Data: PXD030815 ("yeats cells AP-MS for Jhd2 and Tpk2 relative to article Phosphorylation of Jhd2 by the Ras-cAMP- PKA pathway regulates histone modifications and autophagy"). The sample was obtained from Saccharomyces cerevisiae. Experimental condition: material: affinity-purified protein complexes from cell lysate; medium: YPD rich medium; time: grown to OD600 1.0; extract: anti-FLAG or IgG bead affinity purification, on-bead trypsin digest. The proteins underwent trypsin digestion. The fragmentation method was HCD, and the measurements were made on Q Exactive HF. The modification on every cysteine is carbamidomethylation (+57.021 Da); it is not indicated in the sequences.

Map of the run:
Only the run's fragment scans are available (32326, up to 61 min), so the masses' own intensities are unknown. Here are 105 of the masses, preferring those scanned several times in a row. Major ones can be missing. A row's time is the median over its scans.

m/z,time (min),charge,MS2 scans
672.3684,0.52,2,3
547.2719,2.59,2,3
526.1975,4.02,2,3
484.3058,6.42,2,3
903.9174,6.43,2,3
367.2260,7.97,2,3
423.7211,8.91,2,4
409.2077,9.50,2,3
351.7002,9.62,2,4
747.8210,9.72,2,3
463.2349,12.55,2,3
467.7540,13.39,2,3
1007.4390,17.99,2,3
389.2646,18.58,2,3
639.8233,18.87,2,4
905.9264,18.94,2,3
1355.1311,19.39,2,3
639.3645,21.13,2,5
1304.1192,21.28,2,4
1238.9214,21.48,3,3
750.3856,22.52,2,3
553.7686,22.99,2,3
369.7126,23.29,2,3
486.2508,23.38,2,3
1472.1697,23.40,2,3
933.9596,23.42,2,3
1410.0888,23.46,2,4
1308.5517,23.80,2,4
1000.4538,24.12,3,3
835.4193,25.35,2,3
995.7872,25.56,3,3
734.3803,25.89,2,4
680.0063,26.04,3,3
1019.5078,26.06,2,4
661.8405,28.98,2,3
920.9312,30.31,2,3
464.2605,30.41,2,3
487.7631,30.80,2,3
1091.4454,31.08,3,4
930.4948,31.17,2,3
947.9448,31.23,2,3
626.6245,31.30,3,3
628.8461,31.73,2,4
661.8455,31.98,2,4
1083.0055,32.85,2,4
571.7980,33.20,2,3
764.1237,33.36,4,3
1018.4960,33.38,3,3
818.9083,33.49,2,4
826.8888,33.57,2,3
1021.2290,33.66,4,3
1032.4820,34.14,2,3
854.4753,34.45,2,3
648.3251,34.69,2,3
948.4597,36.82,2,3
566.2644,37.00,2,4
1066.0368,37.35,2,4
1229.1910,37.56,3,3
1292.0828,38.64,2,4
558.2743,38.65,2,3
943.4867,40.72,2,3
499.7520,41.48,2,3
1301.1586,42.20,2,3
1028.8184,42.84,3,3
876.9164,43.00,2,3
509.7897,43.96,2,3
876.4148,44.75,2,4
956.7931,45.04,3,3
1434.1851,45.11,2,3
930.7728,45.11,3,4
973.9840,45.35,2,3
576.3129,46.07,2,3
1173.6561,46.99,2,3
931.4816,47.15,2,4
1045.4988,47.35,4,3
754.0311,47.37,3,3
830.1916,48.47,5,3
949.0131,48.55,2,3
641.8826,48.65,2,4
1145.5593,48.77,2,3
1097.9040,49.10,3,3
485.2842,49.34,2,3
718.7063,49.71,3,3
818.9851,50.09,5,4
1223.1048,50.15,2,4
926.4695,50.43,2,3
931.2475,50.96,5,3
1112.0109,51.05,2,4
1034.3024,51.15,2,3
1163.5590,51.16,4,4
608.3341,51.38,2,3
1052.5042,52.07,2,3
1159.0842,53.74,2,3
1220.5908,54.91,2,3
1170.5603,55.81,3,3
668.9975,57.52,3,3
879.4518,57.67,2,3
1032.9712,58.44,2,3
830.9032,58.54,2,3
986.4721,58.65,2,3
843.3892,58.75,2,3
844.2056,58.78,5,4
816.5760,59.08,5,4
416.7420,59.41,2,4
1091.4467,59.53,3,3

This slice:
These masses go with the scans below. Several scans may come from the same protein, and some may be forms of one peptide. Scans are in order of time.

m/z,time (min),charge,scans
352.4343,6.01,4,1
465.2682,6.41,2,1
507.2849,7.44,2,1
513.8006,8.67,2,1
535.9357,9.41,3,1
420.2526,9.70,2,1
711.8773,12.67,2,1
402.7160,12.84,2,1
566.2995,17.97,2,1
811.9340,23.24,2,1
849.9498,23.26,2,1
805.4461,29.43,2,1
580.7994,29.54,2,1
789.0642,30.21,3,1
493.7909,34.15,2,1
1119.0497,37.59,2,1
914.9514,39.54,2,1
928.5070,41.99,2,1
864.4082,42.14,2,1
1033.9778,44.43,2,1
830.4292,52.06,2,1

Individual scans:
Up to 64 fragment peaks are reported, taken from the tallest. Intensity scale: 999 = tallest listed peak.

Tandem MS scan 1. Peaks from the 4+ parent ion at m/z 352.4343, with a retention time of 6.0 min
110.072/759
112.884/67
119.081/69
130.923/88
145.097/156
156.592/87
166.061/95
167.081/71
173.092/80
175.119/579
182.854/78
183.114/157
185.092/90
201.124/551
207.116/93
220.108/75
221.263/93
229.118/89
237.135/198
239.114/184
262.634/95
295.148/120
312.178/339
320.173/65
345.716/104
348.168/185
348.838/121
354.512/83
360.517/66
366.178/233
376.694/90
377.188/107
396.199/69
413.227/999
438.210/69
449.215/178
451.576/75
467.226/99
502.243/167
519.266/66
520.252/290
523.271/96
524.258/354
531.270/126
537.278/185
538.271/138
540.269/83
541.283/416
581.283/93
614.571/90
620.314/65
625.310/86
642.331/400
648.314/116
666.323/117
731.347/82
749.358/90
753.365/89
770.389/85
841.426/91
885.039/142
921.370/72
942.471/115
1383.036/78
Candidate: VEVHTAQTQTHR, almost certain, 99%
Identified fragments: immonium H (110.072) | int(TA-CO) (145.097) | y(2)++ (156.592) | int(TA) (173.092) | y(1)+ (175.119) | a(2)+ (201.124) | y(3)++ (207.116) | b(2)+ (229.118) | int(VH) (237.135) | int(HT) (239.114) | y(4)-NH3++ (262.634) | y(2)-NH3+ (295.148) | y(2)+ (312.178) | int(EVH-H2O) (348.168) | y(9)+++ (360.517) | int(EVH) (366.178) | y(6)-H2O++ (376.694) | y(6)-NH3++ (377.188) | y(3)-NH3+ (396.199) | y(3)+ (413.227) | int(HTAQ) (438.210) | int(EVHT) (467.226) | y(4)-H2O+ (523.271) | y(4)-NH3+ (524.258) | y(9)-H2O++ (531.270) | y(9)++ (540.269) | y(4)+ (541.283) | y(5)-NH3+ (625.310) | y(5)+ (642.331) | y(6)-NH3+ (753.365) | y(6)+ (770.389) | y(7)+ (841.426) | y(8)+ (942.471)

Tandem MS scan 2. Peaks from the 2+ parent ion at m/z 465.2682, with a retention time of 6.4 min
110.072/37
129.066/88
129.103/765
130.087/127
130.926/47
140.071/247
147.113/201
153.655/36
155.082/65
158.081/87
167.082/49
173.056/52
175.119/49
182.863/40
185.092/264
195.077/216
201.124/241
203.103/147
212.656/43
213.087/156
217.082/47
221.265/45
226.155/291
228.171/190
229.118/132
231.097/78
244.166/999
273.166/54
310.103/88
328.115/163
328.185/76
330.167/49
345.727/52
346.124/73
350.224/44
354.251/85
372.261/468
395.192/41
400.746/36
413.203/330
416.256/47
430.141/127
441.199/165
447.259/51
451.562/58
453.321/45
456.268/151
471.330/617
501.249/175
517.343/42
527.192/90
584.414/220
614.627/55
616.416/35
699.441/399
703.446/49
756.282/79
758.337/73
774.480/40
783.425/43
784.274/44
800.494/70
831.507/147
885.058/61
Candidate: ETDIVKPK, almost certain, 99%
Source protein: Multiprotein-bridging factor 1 (MBF1, O14467)
Identified fragments: y(1)-H2O+ (129.103) | y(1)-NH3+ (130.087) | y(1)+ (147.113) | int(DI-CO) (201.124) | a(2)+ (203.103) | b(2)-H2O+ (213.087) | int(TD) (217.082) | y(2)-H2O+ (226.155) | int(VK) (228.171) | int(DI) (229.118) | b(2)+ (231.097) | y(2)+ (244.166) | b(3)-H2O+ (328.115) | int(DIV) (328.185) | int(TDI) (330.167) | b(3)+ (346.124) | y(6)++ (350.224) | y(3)-H2O+ (354.251) | y(3)+ (372.261) | y(7)++ (400.746) | b(4)-H2O+ (441.199) | y(4)-H2O+ (453.321) | parent-H2O++ (456.268) | y(4)+ (471.330) | y(5)+ (584.414) | y(6)+ (699.441) | b(7)+ (783.425) | y(7)+ (800.494)

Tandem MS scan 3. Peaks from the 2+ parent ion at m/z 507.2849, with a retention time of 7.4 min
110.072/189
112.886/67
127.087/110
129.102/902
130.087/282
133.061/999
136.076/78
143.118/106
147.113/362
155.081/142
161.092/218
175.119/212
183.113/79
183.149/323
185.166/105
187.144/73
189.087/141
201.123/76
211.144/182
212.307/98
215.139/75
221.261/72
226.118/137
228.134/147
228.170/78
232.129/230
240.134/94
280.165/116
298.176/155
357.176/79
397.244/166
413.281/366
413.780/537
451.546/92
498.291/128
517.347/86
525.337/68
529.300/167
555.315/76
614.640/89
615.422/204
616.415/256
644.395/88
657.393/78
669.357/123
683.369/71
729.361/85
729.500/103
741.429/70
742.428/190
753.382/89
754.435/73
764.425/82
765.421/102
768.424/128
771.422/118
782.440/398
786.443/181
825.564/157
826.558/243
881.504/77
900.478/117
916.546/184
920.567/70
Candidate: INEKPTVVN, almost certain, 99%
Source protein: Multiprotein-bridging factor 1 (MBF1, O14467)
Identified fragments: y(1)+ (133.061) | b(2)+ (228.134) | y(2)+ (232.129) | int(PTV-H2O) (280.165) | int(PTV) (298.176) | b(3)+ (357.176) | int(PTVV) (397.244) | y(5)+ (529.300) | y(6)+ (657.393) | b(6)+ (683.369) | b(7)-H2O+ (764.425) | b(7)-NH3+ (765.421) | y(7)-H2O+ (768.424) | b(7)+ (782.440) | y(7)+ (786.443) | b(8)+ (881.504) | y(8)+ (900.478)

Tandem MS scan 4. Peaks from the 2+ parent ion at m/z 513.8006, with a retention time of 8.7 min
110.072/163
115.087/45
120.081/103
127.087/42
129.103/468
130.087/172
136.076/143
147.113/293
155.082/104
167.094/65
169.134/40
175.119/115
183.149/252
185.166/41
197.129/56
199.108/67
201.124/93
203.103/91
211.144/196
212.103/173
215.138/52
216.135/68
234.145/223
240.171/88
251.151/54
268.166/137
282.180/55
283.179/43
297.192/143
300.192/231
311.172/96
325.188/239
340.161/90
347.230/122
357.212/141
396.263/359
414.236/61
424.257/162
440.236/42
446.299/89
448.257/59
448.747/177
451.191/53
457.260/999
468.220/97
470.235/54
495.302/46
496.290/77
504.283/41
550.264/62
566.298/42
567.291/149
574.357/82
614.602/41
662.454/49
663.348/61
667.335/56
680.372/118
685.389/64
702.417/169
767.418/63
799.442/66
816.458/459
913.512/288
Candidate: IPNQQVLSK, almost certain, 99%
Source protein: Multiprotein-bridging factor 1 (MBF1, O14467)
Identified fragments: y(1)-H2O+ (129.103) | y(1)-NH3+ (130.087) | y(1)+ (147.113) | a(2)+ (183.149) | int(LS) (201.124) | b(2)+ (211.144) | int(PN) (212.103) | y(4)-NH3++ (215.138) | y(2)-H2O+ (216.135) | y(2)+ (234.145) | int(VLS-H2O) (282.180) | a(3)+ (297.192) | int(VLS) (300.192) | b(3)+ (325.188) | int(PNQ) (340.161) | y(3)+ (347.230) | y(4)+ (446.299) | y(8)-H2O++ (448.257) | y(8)-NH3++ (448.747) | y(8)++ (457.260) | int(PNQQ) (468.220) | int(NQQV) (470.235) | int(PNQQV) (567.291) | y(5)+ (574.357) | b(6)-NH3+ (663.348) | b(6)+ (680.372) | y(6)-NH3+ (685.389) | y(6)+ (702.417) | y(7)+ (816.458) | y(8)+ (913.512)

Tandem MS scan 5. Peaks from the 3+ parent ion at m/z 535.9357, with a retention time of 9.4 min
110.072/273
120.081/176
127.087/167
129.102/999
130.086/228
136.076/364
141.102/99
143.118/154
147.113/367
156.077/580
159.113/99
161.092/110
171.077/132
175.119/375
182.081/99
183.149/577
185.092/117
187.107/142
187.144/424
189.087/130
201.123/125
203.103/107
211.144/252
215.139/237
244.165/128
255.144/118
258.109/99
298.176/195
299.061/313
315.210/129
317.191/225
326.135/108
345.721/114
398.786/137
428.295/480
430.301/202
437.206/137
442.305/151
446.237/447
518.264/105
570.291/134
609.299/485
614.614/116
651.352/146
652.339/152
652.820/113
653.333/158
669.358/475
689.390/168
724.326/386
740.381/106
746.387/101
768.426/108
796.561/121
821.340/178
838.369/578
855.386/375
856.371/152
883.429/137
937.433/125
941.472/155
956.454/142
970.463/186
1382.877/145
Candidate: NEKPTVVNDYEAAR, almost certain, 99%
Source protein: Multiprotein-bridging factor 1 (MBF1, O14467)
Identified fragments: immonium Y (136.076) | y(1)+ (175.119) | int(PTV) (298.176) | y(3)+ (317.191) | y(4)+ (446.237) | b(5)+ (570.291) | y(5)+ (609.299) | b(6)-H2O+ (651.352) | b(6)+ (669.358) | y(6)+ (724.326) | b(7)+ (768.426) | y(7)-NH3+ (821.340) | y(7)+ (838.369) | y(8)+ (937.433)

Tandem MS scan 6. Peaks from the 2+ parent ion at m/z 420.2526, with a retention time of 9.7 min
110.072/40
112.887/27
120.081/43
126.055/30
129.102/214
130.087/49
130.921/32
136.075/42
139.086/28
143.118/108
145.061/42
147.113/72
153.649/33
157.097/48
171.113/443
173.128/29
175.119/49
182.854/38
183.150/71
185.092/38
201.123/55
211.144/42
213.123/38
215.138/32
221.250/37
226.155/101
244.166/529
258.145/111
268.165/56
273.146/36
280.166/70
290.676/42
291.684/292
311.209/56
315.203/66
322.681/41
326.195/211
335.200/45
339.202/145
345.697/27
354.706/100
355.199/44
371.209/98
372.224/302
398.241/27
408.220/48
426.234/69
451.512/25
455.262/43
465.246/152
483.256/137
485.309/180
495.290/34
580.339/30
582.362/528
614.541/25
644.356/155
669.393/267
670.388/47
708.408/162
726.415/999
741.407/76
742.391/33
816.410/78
Candidate: IGSPLGAPK, almost certain, 99%
Source protein: Multiprotein-bridging factor 1 (MBF1, O14467)
Identified fragments: y(1)-H2O+ (129.102) | y(1)-NH3+ (130.087) | a(2)+ (143.118) | int(GS) (145.061) | y(1)+ (147.113) | int(SP-CO) (157.097) | b(2)+ (171.113) | int(PL-CO) (183.150) | int(SP) (185.092) | int(PL) (211.144) | y(2)-H2O+ (226.155) | y(2)+ (244.166) | b(3)+ (258.145) | int(PLG) (268.165) | y(6)++ (291.684) | y(3)+ (315.203) | y(7)-H2O++ (326.195) | y(7)++ (335.200) | int(PLGA) (339.202) | y(8)-H2O++ (354.706) | b(4)+ (355.199) | y(4)+ (372.224) | y(5)+ (485.309) | y(6)+ (582.362) | y(7)+ (669.393) | y(8)-H2O+ (708.408) | y(8)+ (726.415)

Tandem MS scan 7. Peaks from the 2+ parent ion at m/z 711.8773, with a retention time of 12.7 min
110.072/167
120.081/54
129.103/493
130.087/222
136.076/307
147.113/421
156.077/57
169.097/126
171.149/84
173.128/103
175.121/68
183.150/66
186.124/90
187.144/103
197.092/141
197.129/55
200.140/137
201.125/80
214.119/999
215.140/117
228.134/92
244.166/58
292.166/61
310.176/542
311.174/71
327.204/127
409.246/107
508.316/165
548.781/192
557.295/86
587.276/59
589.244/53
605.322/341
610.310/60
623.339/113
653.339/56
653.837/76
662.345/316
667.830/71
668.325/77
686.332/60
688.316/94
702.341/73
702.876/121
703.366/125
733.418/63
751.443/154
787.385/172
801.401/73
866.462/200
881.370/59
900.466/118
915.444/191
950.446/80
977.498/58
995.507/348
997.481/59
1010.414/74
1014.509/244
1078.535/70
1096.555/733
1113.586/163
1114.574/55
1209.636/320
Candidate: VNLTEDKDVVYK, almost certain, 99%
Source protein: Clathrin heavy chain (CHC1, P22137)
Identified fragments: y(1)-H2O+ (129.103) | y(1)-NH3+ (130.087) | immonium Y (136.076) | y(1)+ (147.113) | a(2)+ (186.124) | int(LT-CO) (187.144) | b(2)-NH3+ (197.092) | int(LT-H2O) (197.129) | int(NL-CO) (200.140) | b(2)+ (214.119) | int(LT) (215.140) | int(NL) (228.134) | y(2)-H2O+ (292.166) | y(2)+ (310.176) | b(3)+ (327.204) | y(3)+ (409.246) | y(4)+ (508.316) | y(9)++ (548.781) | b(5)+ (557.295) | y(10)++ (605.322) | y(5)+ (623.339) | y(11)-H2O++ (653.339) | y(11)-NH3++ (653.837) | y(11)++ (662.345) | parent-H2O++ (702.876) | parent-NH3++ (703.366) | y(6)-H2O+ (733.418) | y(6)+ (751.443) | y(7)+ (866.462) | b(8)+ (915.444) | y(8)-H2O+ (977.498) | y(8)+ (995.507) | b(9)-NH3+ (997.481) | b(9)+ (1014.509) | y(9)-H2O+ (1078.535) | y(9)+ (1096.555) | b(10)+ (1113.586) | y(10)+ (1209.636)

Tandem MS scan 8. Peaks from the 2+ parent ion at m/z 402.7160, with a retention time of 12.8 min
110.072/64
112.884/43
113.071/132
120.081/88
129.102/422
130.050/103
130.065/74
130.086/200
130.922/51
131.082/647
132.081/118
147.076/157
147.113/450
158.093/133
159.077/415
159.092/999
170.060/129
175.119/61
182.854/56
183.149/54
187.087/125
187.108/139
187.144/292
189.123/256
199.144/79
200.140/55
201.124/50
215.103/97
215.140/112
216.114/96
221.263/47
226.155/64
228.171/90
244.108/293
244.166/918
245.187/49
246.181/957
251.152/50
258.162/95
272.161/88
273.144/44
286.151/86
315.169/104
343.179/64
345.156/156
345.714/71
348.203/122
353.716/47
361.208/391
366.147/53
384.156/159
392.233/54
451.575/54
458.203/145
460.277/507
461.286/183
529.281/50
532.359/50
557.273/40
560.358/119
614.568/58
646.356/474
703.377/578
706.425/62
Candidate: TGWVDVK, almost certain, 99%
Source protein: Phosphoglycerate mutase 1 (GPM1, P00950)
Identified fragments: y(1)-H2O+ (129.102) | y(1)-NH3+ (130.086) | a(2)+ (131.082) | y(1)+ (147.113) | b(2)+ (159.077) | immonium W (159.092) | int(VD-CO) (187.108) | int(VD) (215.103) | int(GW-CO) (216.114) | y(2)-H2O+ (228.171) | int(GW) (244.108) | y(2)+ (246.181) | y(5)-NH3++ (315.169) | int(GWV) (343.179) | b(3)+ (345.156) | y(3)+ (361.208) | int(GWVD) (458.203) | y(4)+ (460.277) | y(5)+ (646.356) | y(6)+ (703.377)

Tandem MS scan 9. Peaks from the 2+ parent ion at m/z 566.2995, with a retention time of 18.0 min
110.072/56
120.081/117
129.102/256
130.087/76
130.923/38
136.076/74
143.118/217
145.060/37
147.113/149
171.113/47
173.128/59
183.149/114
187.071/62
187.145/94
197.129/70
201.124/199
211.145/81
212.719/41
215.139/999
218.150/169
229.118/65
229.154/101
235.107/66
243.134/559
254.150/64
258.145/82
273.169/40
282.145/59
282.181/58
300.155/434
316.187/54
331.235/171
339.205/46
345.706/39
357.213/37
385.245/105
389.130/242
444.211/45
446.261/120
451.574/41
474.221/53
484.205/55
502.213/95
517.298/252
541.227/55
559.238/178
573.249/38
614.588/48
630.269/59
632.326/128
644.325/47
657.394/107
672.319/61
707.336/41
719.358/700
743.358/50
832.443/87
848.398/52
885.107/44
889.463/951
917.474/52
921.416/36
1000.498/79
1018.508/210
Candidate: LEGISDADIAK, almost certain, 99%
Source protein: Phosphoglycerate mutase 1 (GPM1, P00950)
Identified fragments: y(1)-H2O+ (129.102) | y(1)-NH3+ (130.087) | int(GI-CO) (143.118) | y(1)+ (147.113) | int(GI) (171.113) | int(EG) (187.071) | y(2)-NH3+ (201.124) | a(2)+ (215.139) | y(2)+ (218.150) | int(DI) (229.118) | b(2)+ (243.134) | int(GIS) (258.145) | b(3)-H2O+ (282.145) | b(3)+ (300.155) | y(3)+ (331.235) | int(SDAD) (389.130) | y(4)+ (446.261) | y(5)+ (517.298) | y(6)+ (632.326) | y(7)+ (719.358) | y(8)+ (832.443) | y(9)+ (889.463) | y(10)-H2O+ (1000.498) | y(10)+ (1018.508)

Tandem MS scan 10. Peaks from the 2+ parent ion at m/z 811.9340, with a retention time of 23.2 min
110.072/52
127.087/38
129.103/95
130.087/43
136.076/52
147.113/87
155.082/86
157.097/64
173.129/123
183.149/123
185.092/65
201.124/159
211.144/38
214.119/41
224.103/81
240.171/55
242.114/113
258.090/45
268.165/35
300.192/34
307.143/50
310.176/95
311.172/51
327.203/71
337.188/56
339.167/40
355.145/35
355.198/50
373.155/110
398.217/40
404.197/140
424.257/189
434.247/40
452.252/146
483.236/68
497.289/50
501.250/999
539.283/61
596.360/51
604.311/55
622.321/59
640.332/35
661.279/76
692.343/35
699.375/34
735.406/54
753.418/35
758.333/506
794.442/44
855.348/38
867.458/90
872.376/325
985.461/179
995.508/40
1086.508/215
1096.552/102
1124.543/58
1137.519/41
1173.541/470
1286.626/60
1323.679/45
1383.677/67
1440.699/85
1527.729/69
Compared with scan 7, this peptide measures about 200.11 Da heavier. The peaks in common include scan 7's y(1)+, y(2)+, y(8)+ and y(9)+.
Candidate: SLVNLTEDKDVVYK, more likely than not, 75%
Source protein: Clathrin heavy chain (CHC1, P22137), if the peptide is right
Identified fragments: y(1)-H2O+ (129.103) | y(1)-NH3+ (130.087) | immonium Y (136.076) | y(1)+ (147.113) | a(2)+ (173.129) | b(2)+ (201.124) | b(3)+ (300.192) | y(2)+ (310.176) | y(8)+ (995.508) | y(9)+ (1096.552) | y(11)+ (1323.679)

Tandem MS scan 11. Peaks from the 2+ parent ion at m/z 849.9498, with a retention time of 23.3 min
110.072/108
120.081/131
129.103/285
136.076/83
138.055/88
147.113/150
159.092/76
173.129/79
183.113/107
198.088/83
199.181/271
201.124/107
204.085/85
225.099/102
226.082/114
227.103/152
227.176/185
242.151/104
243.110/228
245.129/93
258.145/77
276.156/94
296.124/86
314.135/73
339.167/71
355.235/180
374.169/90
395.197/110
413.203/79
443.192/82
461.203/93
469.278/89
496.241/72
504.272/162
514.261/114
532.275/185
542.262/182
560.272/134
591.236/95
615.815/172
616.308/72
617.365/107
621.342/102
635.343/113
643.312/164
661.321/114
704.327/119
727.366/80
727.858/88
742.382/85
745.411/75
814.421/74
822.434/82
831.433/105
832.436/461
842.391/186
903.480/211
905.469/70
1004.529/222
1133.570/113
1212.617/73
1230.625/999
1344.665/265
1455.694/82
Candidate: LLQNPETASQIDIEK, almost certain, 99%
Source protein: Clathrin heavy chain (CHC1, P22137)
Identified fragments: y(1)-H2O+ (129.103) | y(1)+ (147.113) | a(2)+ (199.181) | int(PE) (227.103) | b(2)+ (227.176) | int(LQ) (242.151) | int(QN) (243.110) | y(2)-H2O+ (258.145) | y(2)+ (276.156) | b(3)+ (355.235) | b(4)+ (469.278) | y(4)+ (504.272) | y(11)++ (615.815) | y(13)-H2O++ (727.858) | y(6)+ (745.411) | y(7)+ (832.436) | y(8)+ (903.480) | y(9)+ (1004.529) | y(10)+ (1133.570) | y(11)-H2O+ (1212.617) | y(11)+ (1230.625) | y(12)+ (1344.665) | y(13)-NH3+ (1455.694)

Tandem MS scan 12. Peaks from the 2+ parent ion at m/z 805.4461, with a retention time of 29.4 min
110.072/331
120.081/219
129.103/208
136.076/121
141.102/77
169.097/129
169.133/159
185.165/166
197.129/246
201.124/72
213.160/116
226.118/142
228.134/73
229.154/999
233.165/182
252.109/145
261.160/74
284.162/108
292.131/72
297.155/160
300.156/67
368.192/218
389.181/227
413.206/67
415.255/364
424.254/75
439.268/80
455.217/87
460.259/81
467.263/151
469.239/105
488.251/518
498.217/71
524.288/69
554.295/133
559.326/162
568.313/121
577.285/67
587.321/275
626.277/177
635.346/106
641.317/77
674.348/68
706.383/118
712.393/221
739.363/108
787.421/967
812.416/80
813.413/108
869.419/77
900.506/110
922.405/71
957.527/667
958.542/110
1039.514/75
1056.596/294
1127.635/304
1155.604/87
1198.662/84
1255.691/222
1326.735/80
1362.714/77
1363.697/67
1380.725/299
Candidate: VSPAGAAVGIPLSDVEK, more likely than not, 65%; else VSPAGAAVGLPLSDVEK, less likely, 35%
Source protein: Bifunctional purine biosynthesis protein ADE17 (ADE17, P38009)
Identified fragments under the best match: y(1)-H2O+ (129.103) | b(2)-H2O+ (169.097) | int(PAG) (226.118) | int(AVG) (228.134) | b(3)+ (284.162) | int(PAGA) (297.155) | int(PAGAA) (368.192) | int(PLSD) (413.206) | int(PAGAAV) (467.263) | b(7)+ (554.295) | y(5)+ (577.285) | int(PLSDVE) (641.317) | y(15)++ (712.393) | y(7)+ (787.421) | y(8)+ (900.506) | y(9)+ (957.527) | y(10)+ (1056.596) | y(11)+ (1127.635) | y(12)+ (1198.662) | y(13)+ (1255.691) | y(14)+ (1326.735)

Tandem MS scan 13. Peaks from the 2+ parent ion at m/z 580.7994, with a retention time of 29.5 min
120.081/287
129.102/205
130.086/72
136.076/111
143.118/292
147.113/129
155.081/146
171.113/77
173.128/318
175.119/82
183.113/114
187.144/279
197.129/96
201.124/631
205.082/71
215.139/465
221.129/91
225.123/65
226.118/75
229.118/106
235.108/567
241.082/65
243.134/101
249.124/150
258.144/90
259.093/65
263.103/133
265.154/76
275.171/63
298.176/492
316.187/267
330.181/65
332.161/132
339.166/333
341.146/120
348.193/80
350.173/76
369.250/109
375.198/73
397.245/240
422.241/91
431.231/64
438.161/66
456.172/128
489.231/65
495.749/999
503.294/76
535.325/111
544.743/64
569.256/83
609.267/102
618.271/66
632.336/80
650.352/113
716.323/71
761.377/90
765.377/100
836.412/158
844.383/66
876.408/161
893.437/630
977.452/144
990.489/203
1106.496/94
Candidate: GLPGADDLFQK, almost certain, 99%
Source protein: Clathrin heavy chain (CHC1, P22137)
Identified fragments: immonium F (120.081) | y(1)-H2O+ (129.102) | y(1)-NH3+ (130.086) | a(2)+ (143.118) | y(1)+ (147.113) | b(2)+ (171.113) | int(PGA) (226.118) | y(2)-NH3+ (258.144) | y(2)+ (275.171) | int(PGAD) (341.146) | y(3)+ (422.241) | int(PGADD) (456.172) | y(9)++ (495.749) | y(4)+ (535.325) | int(PGADDL) (569.256) | y(5)-H2O+ (632.336) | y(5)+ (650.352) | y(6)+ (765.377) | y(7)+ (836.412) | y(8)-NH3+ (876.408) | y(8)+ (893.437) | y(9)+ (990.489)

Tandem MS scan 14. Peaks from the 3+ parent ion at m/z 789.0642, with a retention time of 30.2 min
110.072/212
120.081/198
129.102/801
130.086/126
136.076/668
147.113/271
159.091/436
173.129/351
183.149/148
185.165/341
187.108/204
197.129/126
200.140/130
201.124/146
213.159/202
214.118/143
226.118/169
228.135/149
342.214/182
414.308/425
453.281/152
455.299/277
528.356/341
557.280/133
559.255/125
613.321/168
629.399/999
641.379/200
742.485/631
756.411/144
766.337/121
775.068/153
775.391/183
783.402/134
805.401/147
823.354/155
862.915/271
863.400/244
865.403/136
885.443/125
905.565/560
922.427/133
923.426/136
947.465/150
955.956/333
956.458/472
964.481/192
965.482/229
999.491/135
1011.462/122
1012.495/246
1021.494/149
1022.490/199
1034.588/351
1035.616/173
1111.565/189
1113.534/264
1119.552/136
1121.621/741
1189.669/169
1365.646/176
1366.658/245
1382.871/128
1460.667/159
Candidate: KNVLWDENNMSEYLTNPK(me3)K, highly likely, 90%
Source protein: Cytochrome c isoform 1 (CYC1, P00044)
Identified fragments: y(1)-H2O+ (129.102) | y(1)-NH3+ (130.086) | immonium Y (136.076) | y(1)+ (147.113) | immonium W (159.091) | int(VL-CO) (185.165) | int(VL) (213.159) | int(NV) (214.118) | b(2)-NH3+ (226.118) | b(3)+ (342.214) | y(3)+ (414.308) | y(7)++ (453.281) | b(4)+ (455.299) | y(4)+ (528.356) | y(5)+ (629.399) | b(5)+ (641.379) | y(6)+ (742.485) | b(6)+ (756.411) | y(13)++ (805.401) | y(14)++ (862.915) | b(7)+ (885.443) | y(15)++ (955.956) | y(15)++ M+1 (956.458) | b(8)+ (999.491) | y(16)++ (1012.495) | y(8)+ (1034.588) | b(9)+ (1113.534) | y(9)+ (1121.621) | b(12)+ (1460.667)

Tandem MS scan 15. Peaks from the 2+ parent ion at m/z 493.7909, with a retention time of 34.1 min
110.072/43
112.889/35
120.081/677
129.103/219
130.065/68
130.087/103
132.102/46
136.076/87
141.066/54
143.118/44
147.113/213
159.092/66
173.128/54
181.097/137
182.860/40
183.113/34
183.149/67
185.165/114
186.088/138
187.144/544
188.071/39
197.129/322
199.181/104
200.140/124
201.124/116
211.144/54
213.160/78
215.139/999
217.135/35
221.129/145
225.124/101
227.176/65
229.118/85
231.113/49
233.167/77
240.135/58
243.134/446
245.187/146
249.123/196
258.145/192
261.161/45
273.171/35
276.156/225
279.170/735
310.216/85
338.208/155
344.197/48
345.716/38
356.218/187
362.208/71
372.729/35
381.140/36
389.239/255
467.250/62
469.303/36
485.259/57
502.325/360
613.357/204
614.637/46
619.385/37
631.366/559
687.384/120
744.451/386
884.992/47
Candidate: ELIELLEK, almost certain, 99%
Source protein: Clathrin heavy chain (CHC1, P22137)
Identified fragments: y(1)-H2O+ (129.103) | y(1)-NH3+ (130.087) | y(1)+ (147.113) | int(LI-CO) (199.181) | a(2)+ (215.139) | b(2)-H2O+ (225.124) | int(LI) (227.176) | b(2)+ (243.134) | y(2)-H2O+ (258.145) | y(2)+ (276.156) | b(3)-H2O+ (338.208) | b(3)+ (356.218) | y(6)++ (372.729) | y(3)+ (389.239) | b(4)-H2O+ (467.250) | int(LIEL) (469.303) | b(4)+ (485.259) | y(4)+ (502.325) | y(5)-H2O+ (613.357) | y(5)+ (631.366) | y(6)+ (744.451)

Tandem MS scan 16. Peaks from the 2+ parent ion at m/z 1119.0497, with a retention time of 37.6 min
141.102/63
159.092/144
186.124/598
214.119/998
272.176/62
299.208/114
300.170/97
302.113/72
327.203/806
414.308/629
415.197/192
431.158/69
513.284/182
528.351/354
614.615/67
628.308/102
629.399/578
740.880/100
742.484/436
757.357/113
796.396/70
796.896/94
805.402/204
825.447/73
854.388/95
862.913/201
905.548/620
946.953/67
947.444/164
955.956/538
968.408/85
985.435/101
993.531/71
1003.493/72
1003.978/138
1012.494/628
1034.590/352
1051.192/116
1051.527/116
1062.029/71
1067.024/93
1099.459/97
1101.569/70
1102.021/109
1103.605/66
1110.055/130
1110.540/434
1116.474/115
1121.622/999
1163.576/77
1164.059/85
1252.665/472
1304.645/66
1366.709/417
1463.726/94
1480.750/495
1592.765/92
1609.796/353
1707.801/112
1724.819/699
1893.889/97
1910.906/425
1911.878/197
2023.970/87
Against scan 14, this peptide measures about 128.09 Da lighter. Shared peaks include scan 14's y(5)+, y(6)+, y(8)+, y(9)+, y(13)++, y(14)++, y(15)++ and y(16)++. Shifted by that mass: scan 14's b(5)+ to 513.284 (b(4)+ here), b(7)+ to 757.357 (b(6)+ here), b(9)+ to 985.435 (b(8)+ here).
Candidate: NVLWDENNMSEYLTNPK(me3)K, highly likely, 85%
Source protein: Cytochrome c isoform 1 (CYC1, P00044)
Identified fragments: immonium W (159.092) | a(2)+ (186.124) | b(2)+ (214.119) | int(LW-CO) (272.176) | a(3)+ (299.208) | int(LW) (300.170) | int(WD) (302.113) | b(3)+ (327.203) | y(3)+ (414.308) | int(LWD) (415.197) | int(WDE) (431.158) | b(4)+ (513.284) | y(4)+ (528.351) | b(5)+ (628.308) | y(5)+ (629.399) | y(12)++ (740.880) | y(6)+ (742.484) | b(6)+ (757.357) | y(13)-H2O++ (796.396) | y(13)-H2O++ M+1 (796.896) | y(13)++ (805.402) | y(14)++ (862.913) | y(7)+ (905.548) | y(15)-H2O++ (946.953) | y(15)-NH3++ (947.444) | y(15)++ (955.956) | b(8)-NH3+ (968.408) | b(8)+ (985.435) | y(16)-H2O++ (1003.493) | y(16)-NH3++ (1003.978) | y(16)++ (1012.494) | y(8)+ (1034.590) | y(17)++ (1062.029) | b(9)-NH3+ (1099.459) | y(9)-H2O+ (1103.605) | parent-H2O++ (1110.055) | parent-NH3++ (1110.540) | b(9)+ (1116.474) | y(9)+ (1121.622) | y(10)+ (1252.665) | y(11)+ (1366.709) | y(12)-NH3+ (1463.726) | y(12)+ (1480.750) | y(13)-NH3+ (1592.765) | y(13)+ (1609.796) | y(14)-NH3+ (1707.801) | y(14)+ (1724.819) | y(15)-NH3+ (1893.889) | y(15)+ (1910.906) | y(16)+ (2023.970)

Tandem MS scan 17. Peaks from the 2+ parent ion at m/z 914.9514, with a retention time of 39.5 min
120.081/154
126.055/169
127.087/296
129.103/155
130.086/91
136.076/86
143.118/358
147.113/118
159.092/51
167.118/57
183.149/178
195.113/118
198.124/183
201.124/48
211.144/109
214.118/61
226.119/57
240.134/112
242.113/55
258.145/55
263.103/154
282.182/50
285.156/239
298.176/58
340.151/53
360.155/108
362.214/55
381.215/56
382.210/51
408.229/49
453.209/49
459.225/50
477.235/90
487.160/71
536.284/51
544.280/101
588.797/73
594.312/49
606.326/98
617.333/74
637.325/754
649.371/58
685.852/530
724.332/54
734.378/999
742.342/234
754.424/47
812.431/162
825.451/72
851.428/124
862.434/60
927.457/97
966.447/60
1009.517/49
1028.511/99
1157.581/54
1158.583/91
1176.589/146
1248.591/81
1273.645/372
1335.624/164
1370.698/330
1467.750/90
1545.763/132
Candidate: FDVPPPPIDASSPFSQK, highly likely, 90%
Source protein: Phosphoglycerate mutase 1 (GPM1, P00950)
Identified fragments: immonium F (120.081) | y(1)-H2O+ (129.103) | y(1)-NH3+ (130.086) | y(1)+ (147.113) | int(PP-CO) (167.118) | int(PI-CO) (183.149) | int(PP) (195.113) | int(PI) (211.144) | y(2)-NH3+ (258.145) | b(2)+ (263.103) | b(4)+ (459.225) | y(11)++ (588.797) | y(5)+ (606.326) | int(PPPPID) (617.333) | y(12)++ (637.325) | y(13)++ (685.852) | y(14)++ (734.378) | y(8)+ (851.428) | y(9)+ (966.447) | y(11)-H2O+ (1158.583) | y(11)+ (1176.589) | y(12)+ (1273.645) | y(13)+ (1370.698) | y(14)+ (1467.750)

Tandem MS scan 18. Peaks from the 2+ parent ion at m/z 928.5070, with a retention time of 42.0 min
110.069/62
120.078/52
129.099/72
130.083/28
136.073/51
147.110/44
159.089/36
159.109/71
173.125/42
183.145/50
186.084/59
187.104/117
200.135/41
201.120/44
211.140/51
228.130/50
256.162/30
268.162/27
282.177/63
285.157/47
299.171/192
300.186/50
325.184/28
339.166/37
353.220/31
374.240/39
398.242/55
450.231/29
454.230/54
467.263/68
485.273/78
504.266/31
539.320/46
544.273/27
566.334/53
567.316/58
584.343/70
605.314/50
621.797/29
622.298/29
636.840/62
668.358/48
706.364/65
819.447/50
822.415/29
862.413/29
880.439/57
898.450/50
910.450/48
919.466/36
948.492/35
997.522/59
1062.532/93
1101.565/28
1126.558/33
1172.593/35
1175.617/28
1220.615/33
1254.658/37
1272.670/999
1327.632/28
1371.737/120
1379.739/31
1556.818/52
Candidate: SVLGQVPINELTTEVEK, almost certain, 99%
Source protein: Clathrin heavy chain (CHC1, P22137)
Identified fragments: int(GQV) (285.157) | int(LGQ) (299.171) | int(VLGQ) (398.242) | int(PINE) (454.230) | b(5)-H2O+ (467.263) | b(5)+ (485.273) | y(4)+ (504.266) | b(6)-H2O+ (566.334) | b(6)-NH3+ (567.316) | b(6)+ (584.343) | y(5)+ (605.314) | y(11)++ (636.840) | int(PINELT) (668.358) | y(6)+ (706.364) | y(7)+ (819.447) | y(8)+ (948.492) | y(9)+ (1062.532) | y(10)+ (1175.617) | y(11)-H2O+ (1254.658) | y(11)+ (1272.670) | y(12)+ (1371.737) | y(14)+ (1556.818)

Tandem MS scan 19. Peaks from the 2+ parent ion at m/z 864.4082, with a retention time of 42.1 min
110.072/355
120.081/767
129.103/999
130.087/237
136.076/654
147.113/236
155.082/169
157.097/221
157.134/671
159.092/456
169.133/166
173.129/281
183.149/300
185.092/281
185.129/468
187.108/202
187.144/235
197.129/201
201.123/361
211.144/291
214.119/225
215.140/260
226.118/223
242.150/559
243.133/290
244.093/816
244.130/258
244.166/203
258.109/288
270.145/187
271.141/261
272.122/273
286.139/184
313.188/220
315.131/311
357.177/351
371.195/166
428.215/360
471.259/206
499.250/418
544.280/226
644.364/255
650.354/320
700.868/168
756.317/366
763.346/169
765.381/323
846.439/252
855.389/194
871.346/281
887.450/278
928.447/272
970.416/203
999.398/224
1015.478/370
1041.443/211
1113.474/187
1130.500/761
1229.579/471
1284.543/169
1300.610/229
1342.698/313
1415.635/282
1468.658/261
Candidate: ALQDAVDSYDKFDQL, almost certain, 99%
Source protein: Clathrin heavy chain (CHC1, P22137)
Identified fragments: immonium F (120.081) | immonium Y (136.076) | a(2)+ (157.134) | b(2)+ (185.129) | y(2)-H2O+ (242.150) | y(2)-NH3+ (243.133) | int(DAV) (286.139) | b(3)+ (313.188) | int(QDA) (315.131) | y(3)-H2O+ (357.177) | b(4)+ (428.215) | a(5)+ (471.259) | b(5)+ (499.250) | y(5)+ (650.354) | y(13)-H2O++ (763.346) | y(6)+ (765.381) | y(7)+ (928.447) | y(8)+ (1015.478) | y(9)-NH3+ (1113.474) | y(9)+ (1130.500) | y(10)+ (1229.579) | y(11)+ (1300.610) | y(12)+ (1415.635) | b(13)+ (1468.658)

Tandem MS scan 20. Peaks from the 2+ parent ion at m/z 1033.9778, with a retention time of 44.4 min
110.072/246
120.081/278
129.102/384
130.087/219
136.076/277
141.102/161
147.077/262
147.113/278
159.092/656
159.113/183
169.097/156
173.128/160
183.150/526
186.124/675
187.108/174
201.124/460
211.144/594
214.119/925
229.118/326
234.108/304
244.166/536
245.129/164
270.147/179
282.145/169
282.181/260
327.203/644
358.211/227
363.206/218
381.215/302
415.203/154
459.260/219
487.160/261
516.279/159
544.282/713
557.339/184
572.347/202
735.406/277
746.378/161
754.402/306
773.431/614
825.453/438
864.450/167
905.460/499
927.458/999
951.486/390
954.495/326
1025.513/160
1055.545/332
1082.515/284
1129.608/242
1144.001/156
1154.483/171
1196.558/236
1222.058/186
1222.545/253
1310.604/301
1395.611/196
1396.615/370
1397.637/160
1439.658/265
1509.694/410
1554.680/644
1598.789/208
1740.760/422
Compared with scan 16, this peptide measures about 170.14 Da lighter. Recurring here: scan 16's b(2)+ and b(3)+. Shifted by that mass: scan 16's y(3)+ to 244.166 (y(2)+ here), y(4)+ to 358.211 (y(3)+ here), y(5)+ to 459.260 (y(4)+ here), y(6)+ to 572.347 (y(5)+ here), y(7)+ to 735.406 (y(6)+ here).
Candidate: NVLWDENNMSEYLTNPK, almost certain, 99%
Source protein: Cytochrome c isoform 1 (CYC1, P00044)
Identified fragments: y(1)-H2O+ (129.102) | y(1)-NH3+ (130.087) | immonium Y (136.076) | y(1)+ (147.113) | immonium W (159.092) | a(2)+ (186.124) | b(2)+ (214.119) | y(2)+ (244.166) | b(3)+ (327.203) | y(3)+ (358.211) | y(4)+ (459.260) | y(5)+ (572.347) | y(6)+ (735.406) | y(7)+ (864.450) | y(8)+ (951.486) | y(9)+ (1082.515) | y(10)+ (1196.558) | y(11)+ (1310.604) | y(12)+ (1439.658) | y(13)+ (1554.680) | y(14)+ (1740.760)

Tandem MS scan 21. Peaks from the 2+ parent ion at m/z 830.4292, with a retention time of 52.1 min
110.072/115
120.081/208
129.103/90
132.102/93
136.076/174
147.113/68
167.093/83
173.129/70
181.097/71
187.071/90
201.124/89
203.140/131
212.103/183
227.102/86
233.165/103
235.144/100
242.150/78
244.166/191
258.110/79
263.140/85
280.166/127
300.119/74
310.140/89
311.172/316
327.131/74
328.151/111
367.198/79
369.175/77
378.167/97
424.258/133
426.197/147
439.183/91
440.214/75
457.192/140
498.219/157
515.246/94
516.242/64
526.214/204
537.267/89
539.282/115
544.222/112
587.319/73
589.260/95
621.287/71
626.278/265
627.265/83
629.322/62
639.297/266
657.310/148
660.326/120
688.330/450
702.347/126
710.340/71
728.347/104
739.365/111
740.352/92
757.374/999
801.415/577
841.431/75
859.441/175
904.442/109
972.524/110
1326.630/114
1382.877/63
Candidate: YVDPNVLPETESLAL, almost certain, 99%
Source protein: Phosphoglycerate mutase 1 (GPM1, P00950)
Identified fragments: y(1)+ (132.102) | immonium Y (136.076) | y(2)+ (203.140) | a(2)+ (235.144) | b(2)+ (263.140) | int(PET-H2O) (310.140) | int(PNV) (311.172) | int(DPN) (327.131) | int(PET) (328.151) | b(3)+ (378.167) | int(PNVL) (424.258) | int(VDPN) (426.197) | int(PETE) (457.192) | int(PETES) (544.222) | b(5)+ (589.260) | int(PETESL) (657.310) | b(6)+ (688.330) | b(7)+ (801.415) | y(8)-H2O+ (841.431) | y(8)+ (859.441) | y(9)+ (972.524) | b(12)-H2O+ (1326.630)

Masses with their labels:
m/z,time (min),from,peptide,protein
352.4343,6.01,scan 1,VEVHTAQTQTHR,-
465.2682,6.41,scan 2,ETDIVKPK,MBF1
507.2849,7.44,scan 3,INEKPTVVN,MBF1
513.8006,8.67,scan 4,IPNQQVLSK,MBF1
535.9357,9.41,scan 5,NEKPTVVNDYEAAR,MBF1
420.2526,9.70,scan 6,IGSPLGAPK,MBF1
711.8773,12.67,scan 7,VNLTEDKDVVYK,CHC1
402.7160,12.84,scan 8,TGWVDVK,GPM1
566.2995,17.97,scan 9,LEGISDADIAK,GPM1
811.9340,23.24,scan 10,SLVNLTEDKDVVYK (uncertain),"CHC1, if the peptide is right"
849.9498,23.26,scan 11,LLQNPETASQIDIEK,CHC1
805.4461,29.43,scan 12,VSPAGAAVGIPLSDVEK (I or L uncertain),ADE17
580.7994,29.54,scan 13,GLPGADDLFQK,CHC1
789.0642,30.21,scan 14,KNVLWDENNMSEYLTNPK(me3)K,CYC1
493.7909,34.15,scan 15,ELIELLEK,CHC1
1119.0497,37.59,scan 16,NVLWDENNMSEYLTNPK(me3)K,CYC1
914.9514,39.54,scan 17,FDVPPPPIDASSPFSQK,GPM1
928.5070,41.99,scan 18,SVLGQVPINELTTEVEK,CHC1
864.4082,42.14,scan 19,ALQDAVDSYDKFDQL,CHC1
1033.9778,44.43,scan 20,NVLWDENNMSEYLTNPK,CYC1
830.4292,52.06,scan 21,YVDPNVLPETESLAL,GPM1

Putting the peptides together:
- Scans 2, 3, 4, 5 and 6: 5 peptides of Multiprotein-bridging factor 1 (MBF1, O14467). These scans cover residues 68-75, 103-117, 119-127 and 141-149 of its 151 residues.
- Scans 7, 11, 13, 15, 18 and 19: 6 peptides of Clathrin heavy chain (CHC1, P22137). These scans cover residues 362-372, 540-554, 725-736, 841-857, 1009-1016 and 1485-1499 of its 1653 residues. Scan 10 may belong here too.
- Scans 8, 9, 17 and 21: 4 peptides of Phosphoglycerate mutase 1 (GPM1, P00950). These scans cover residues 21-27, 117-133, 140-154 and 193-203 of its 247 residues.
- Scans 14, 16 and 20: 3 peptides of Cytochrome c isoform 1 (CYC1, P00044). These scans cover residues 61-79 of its 109 residues.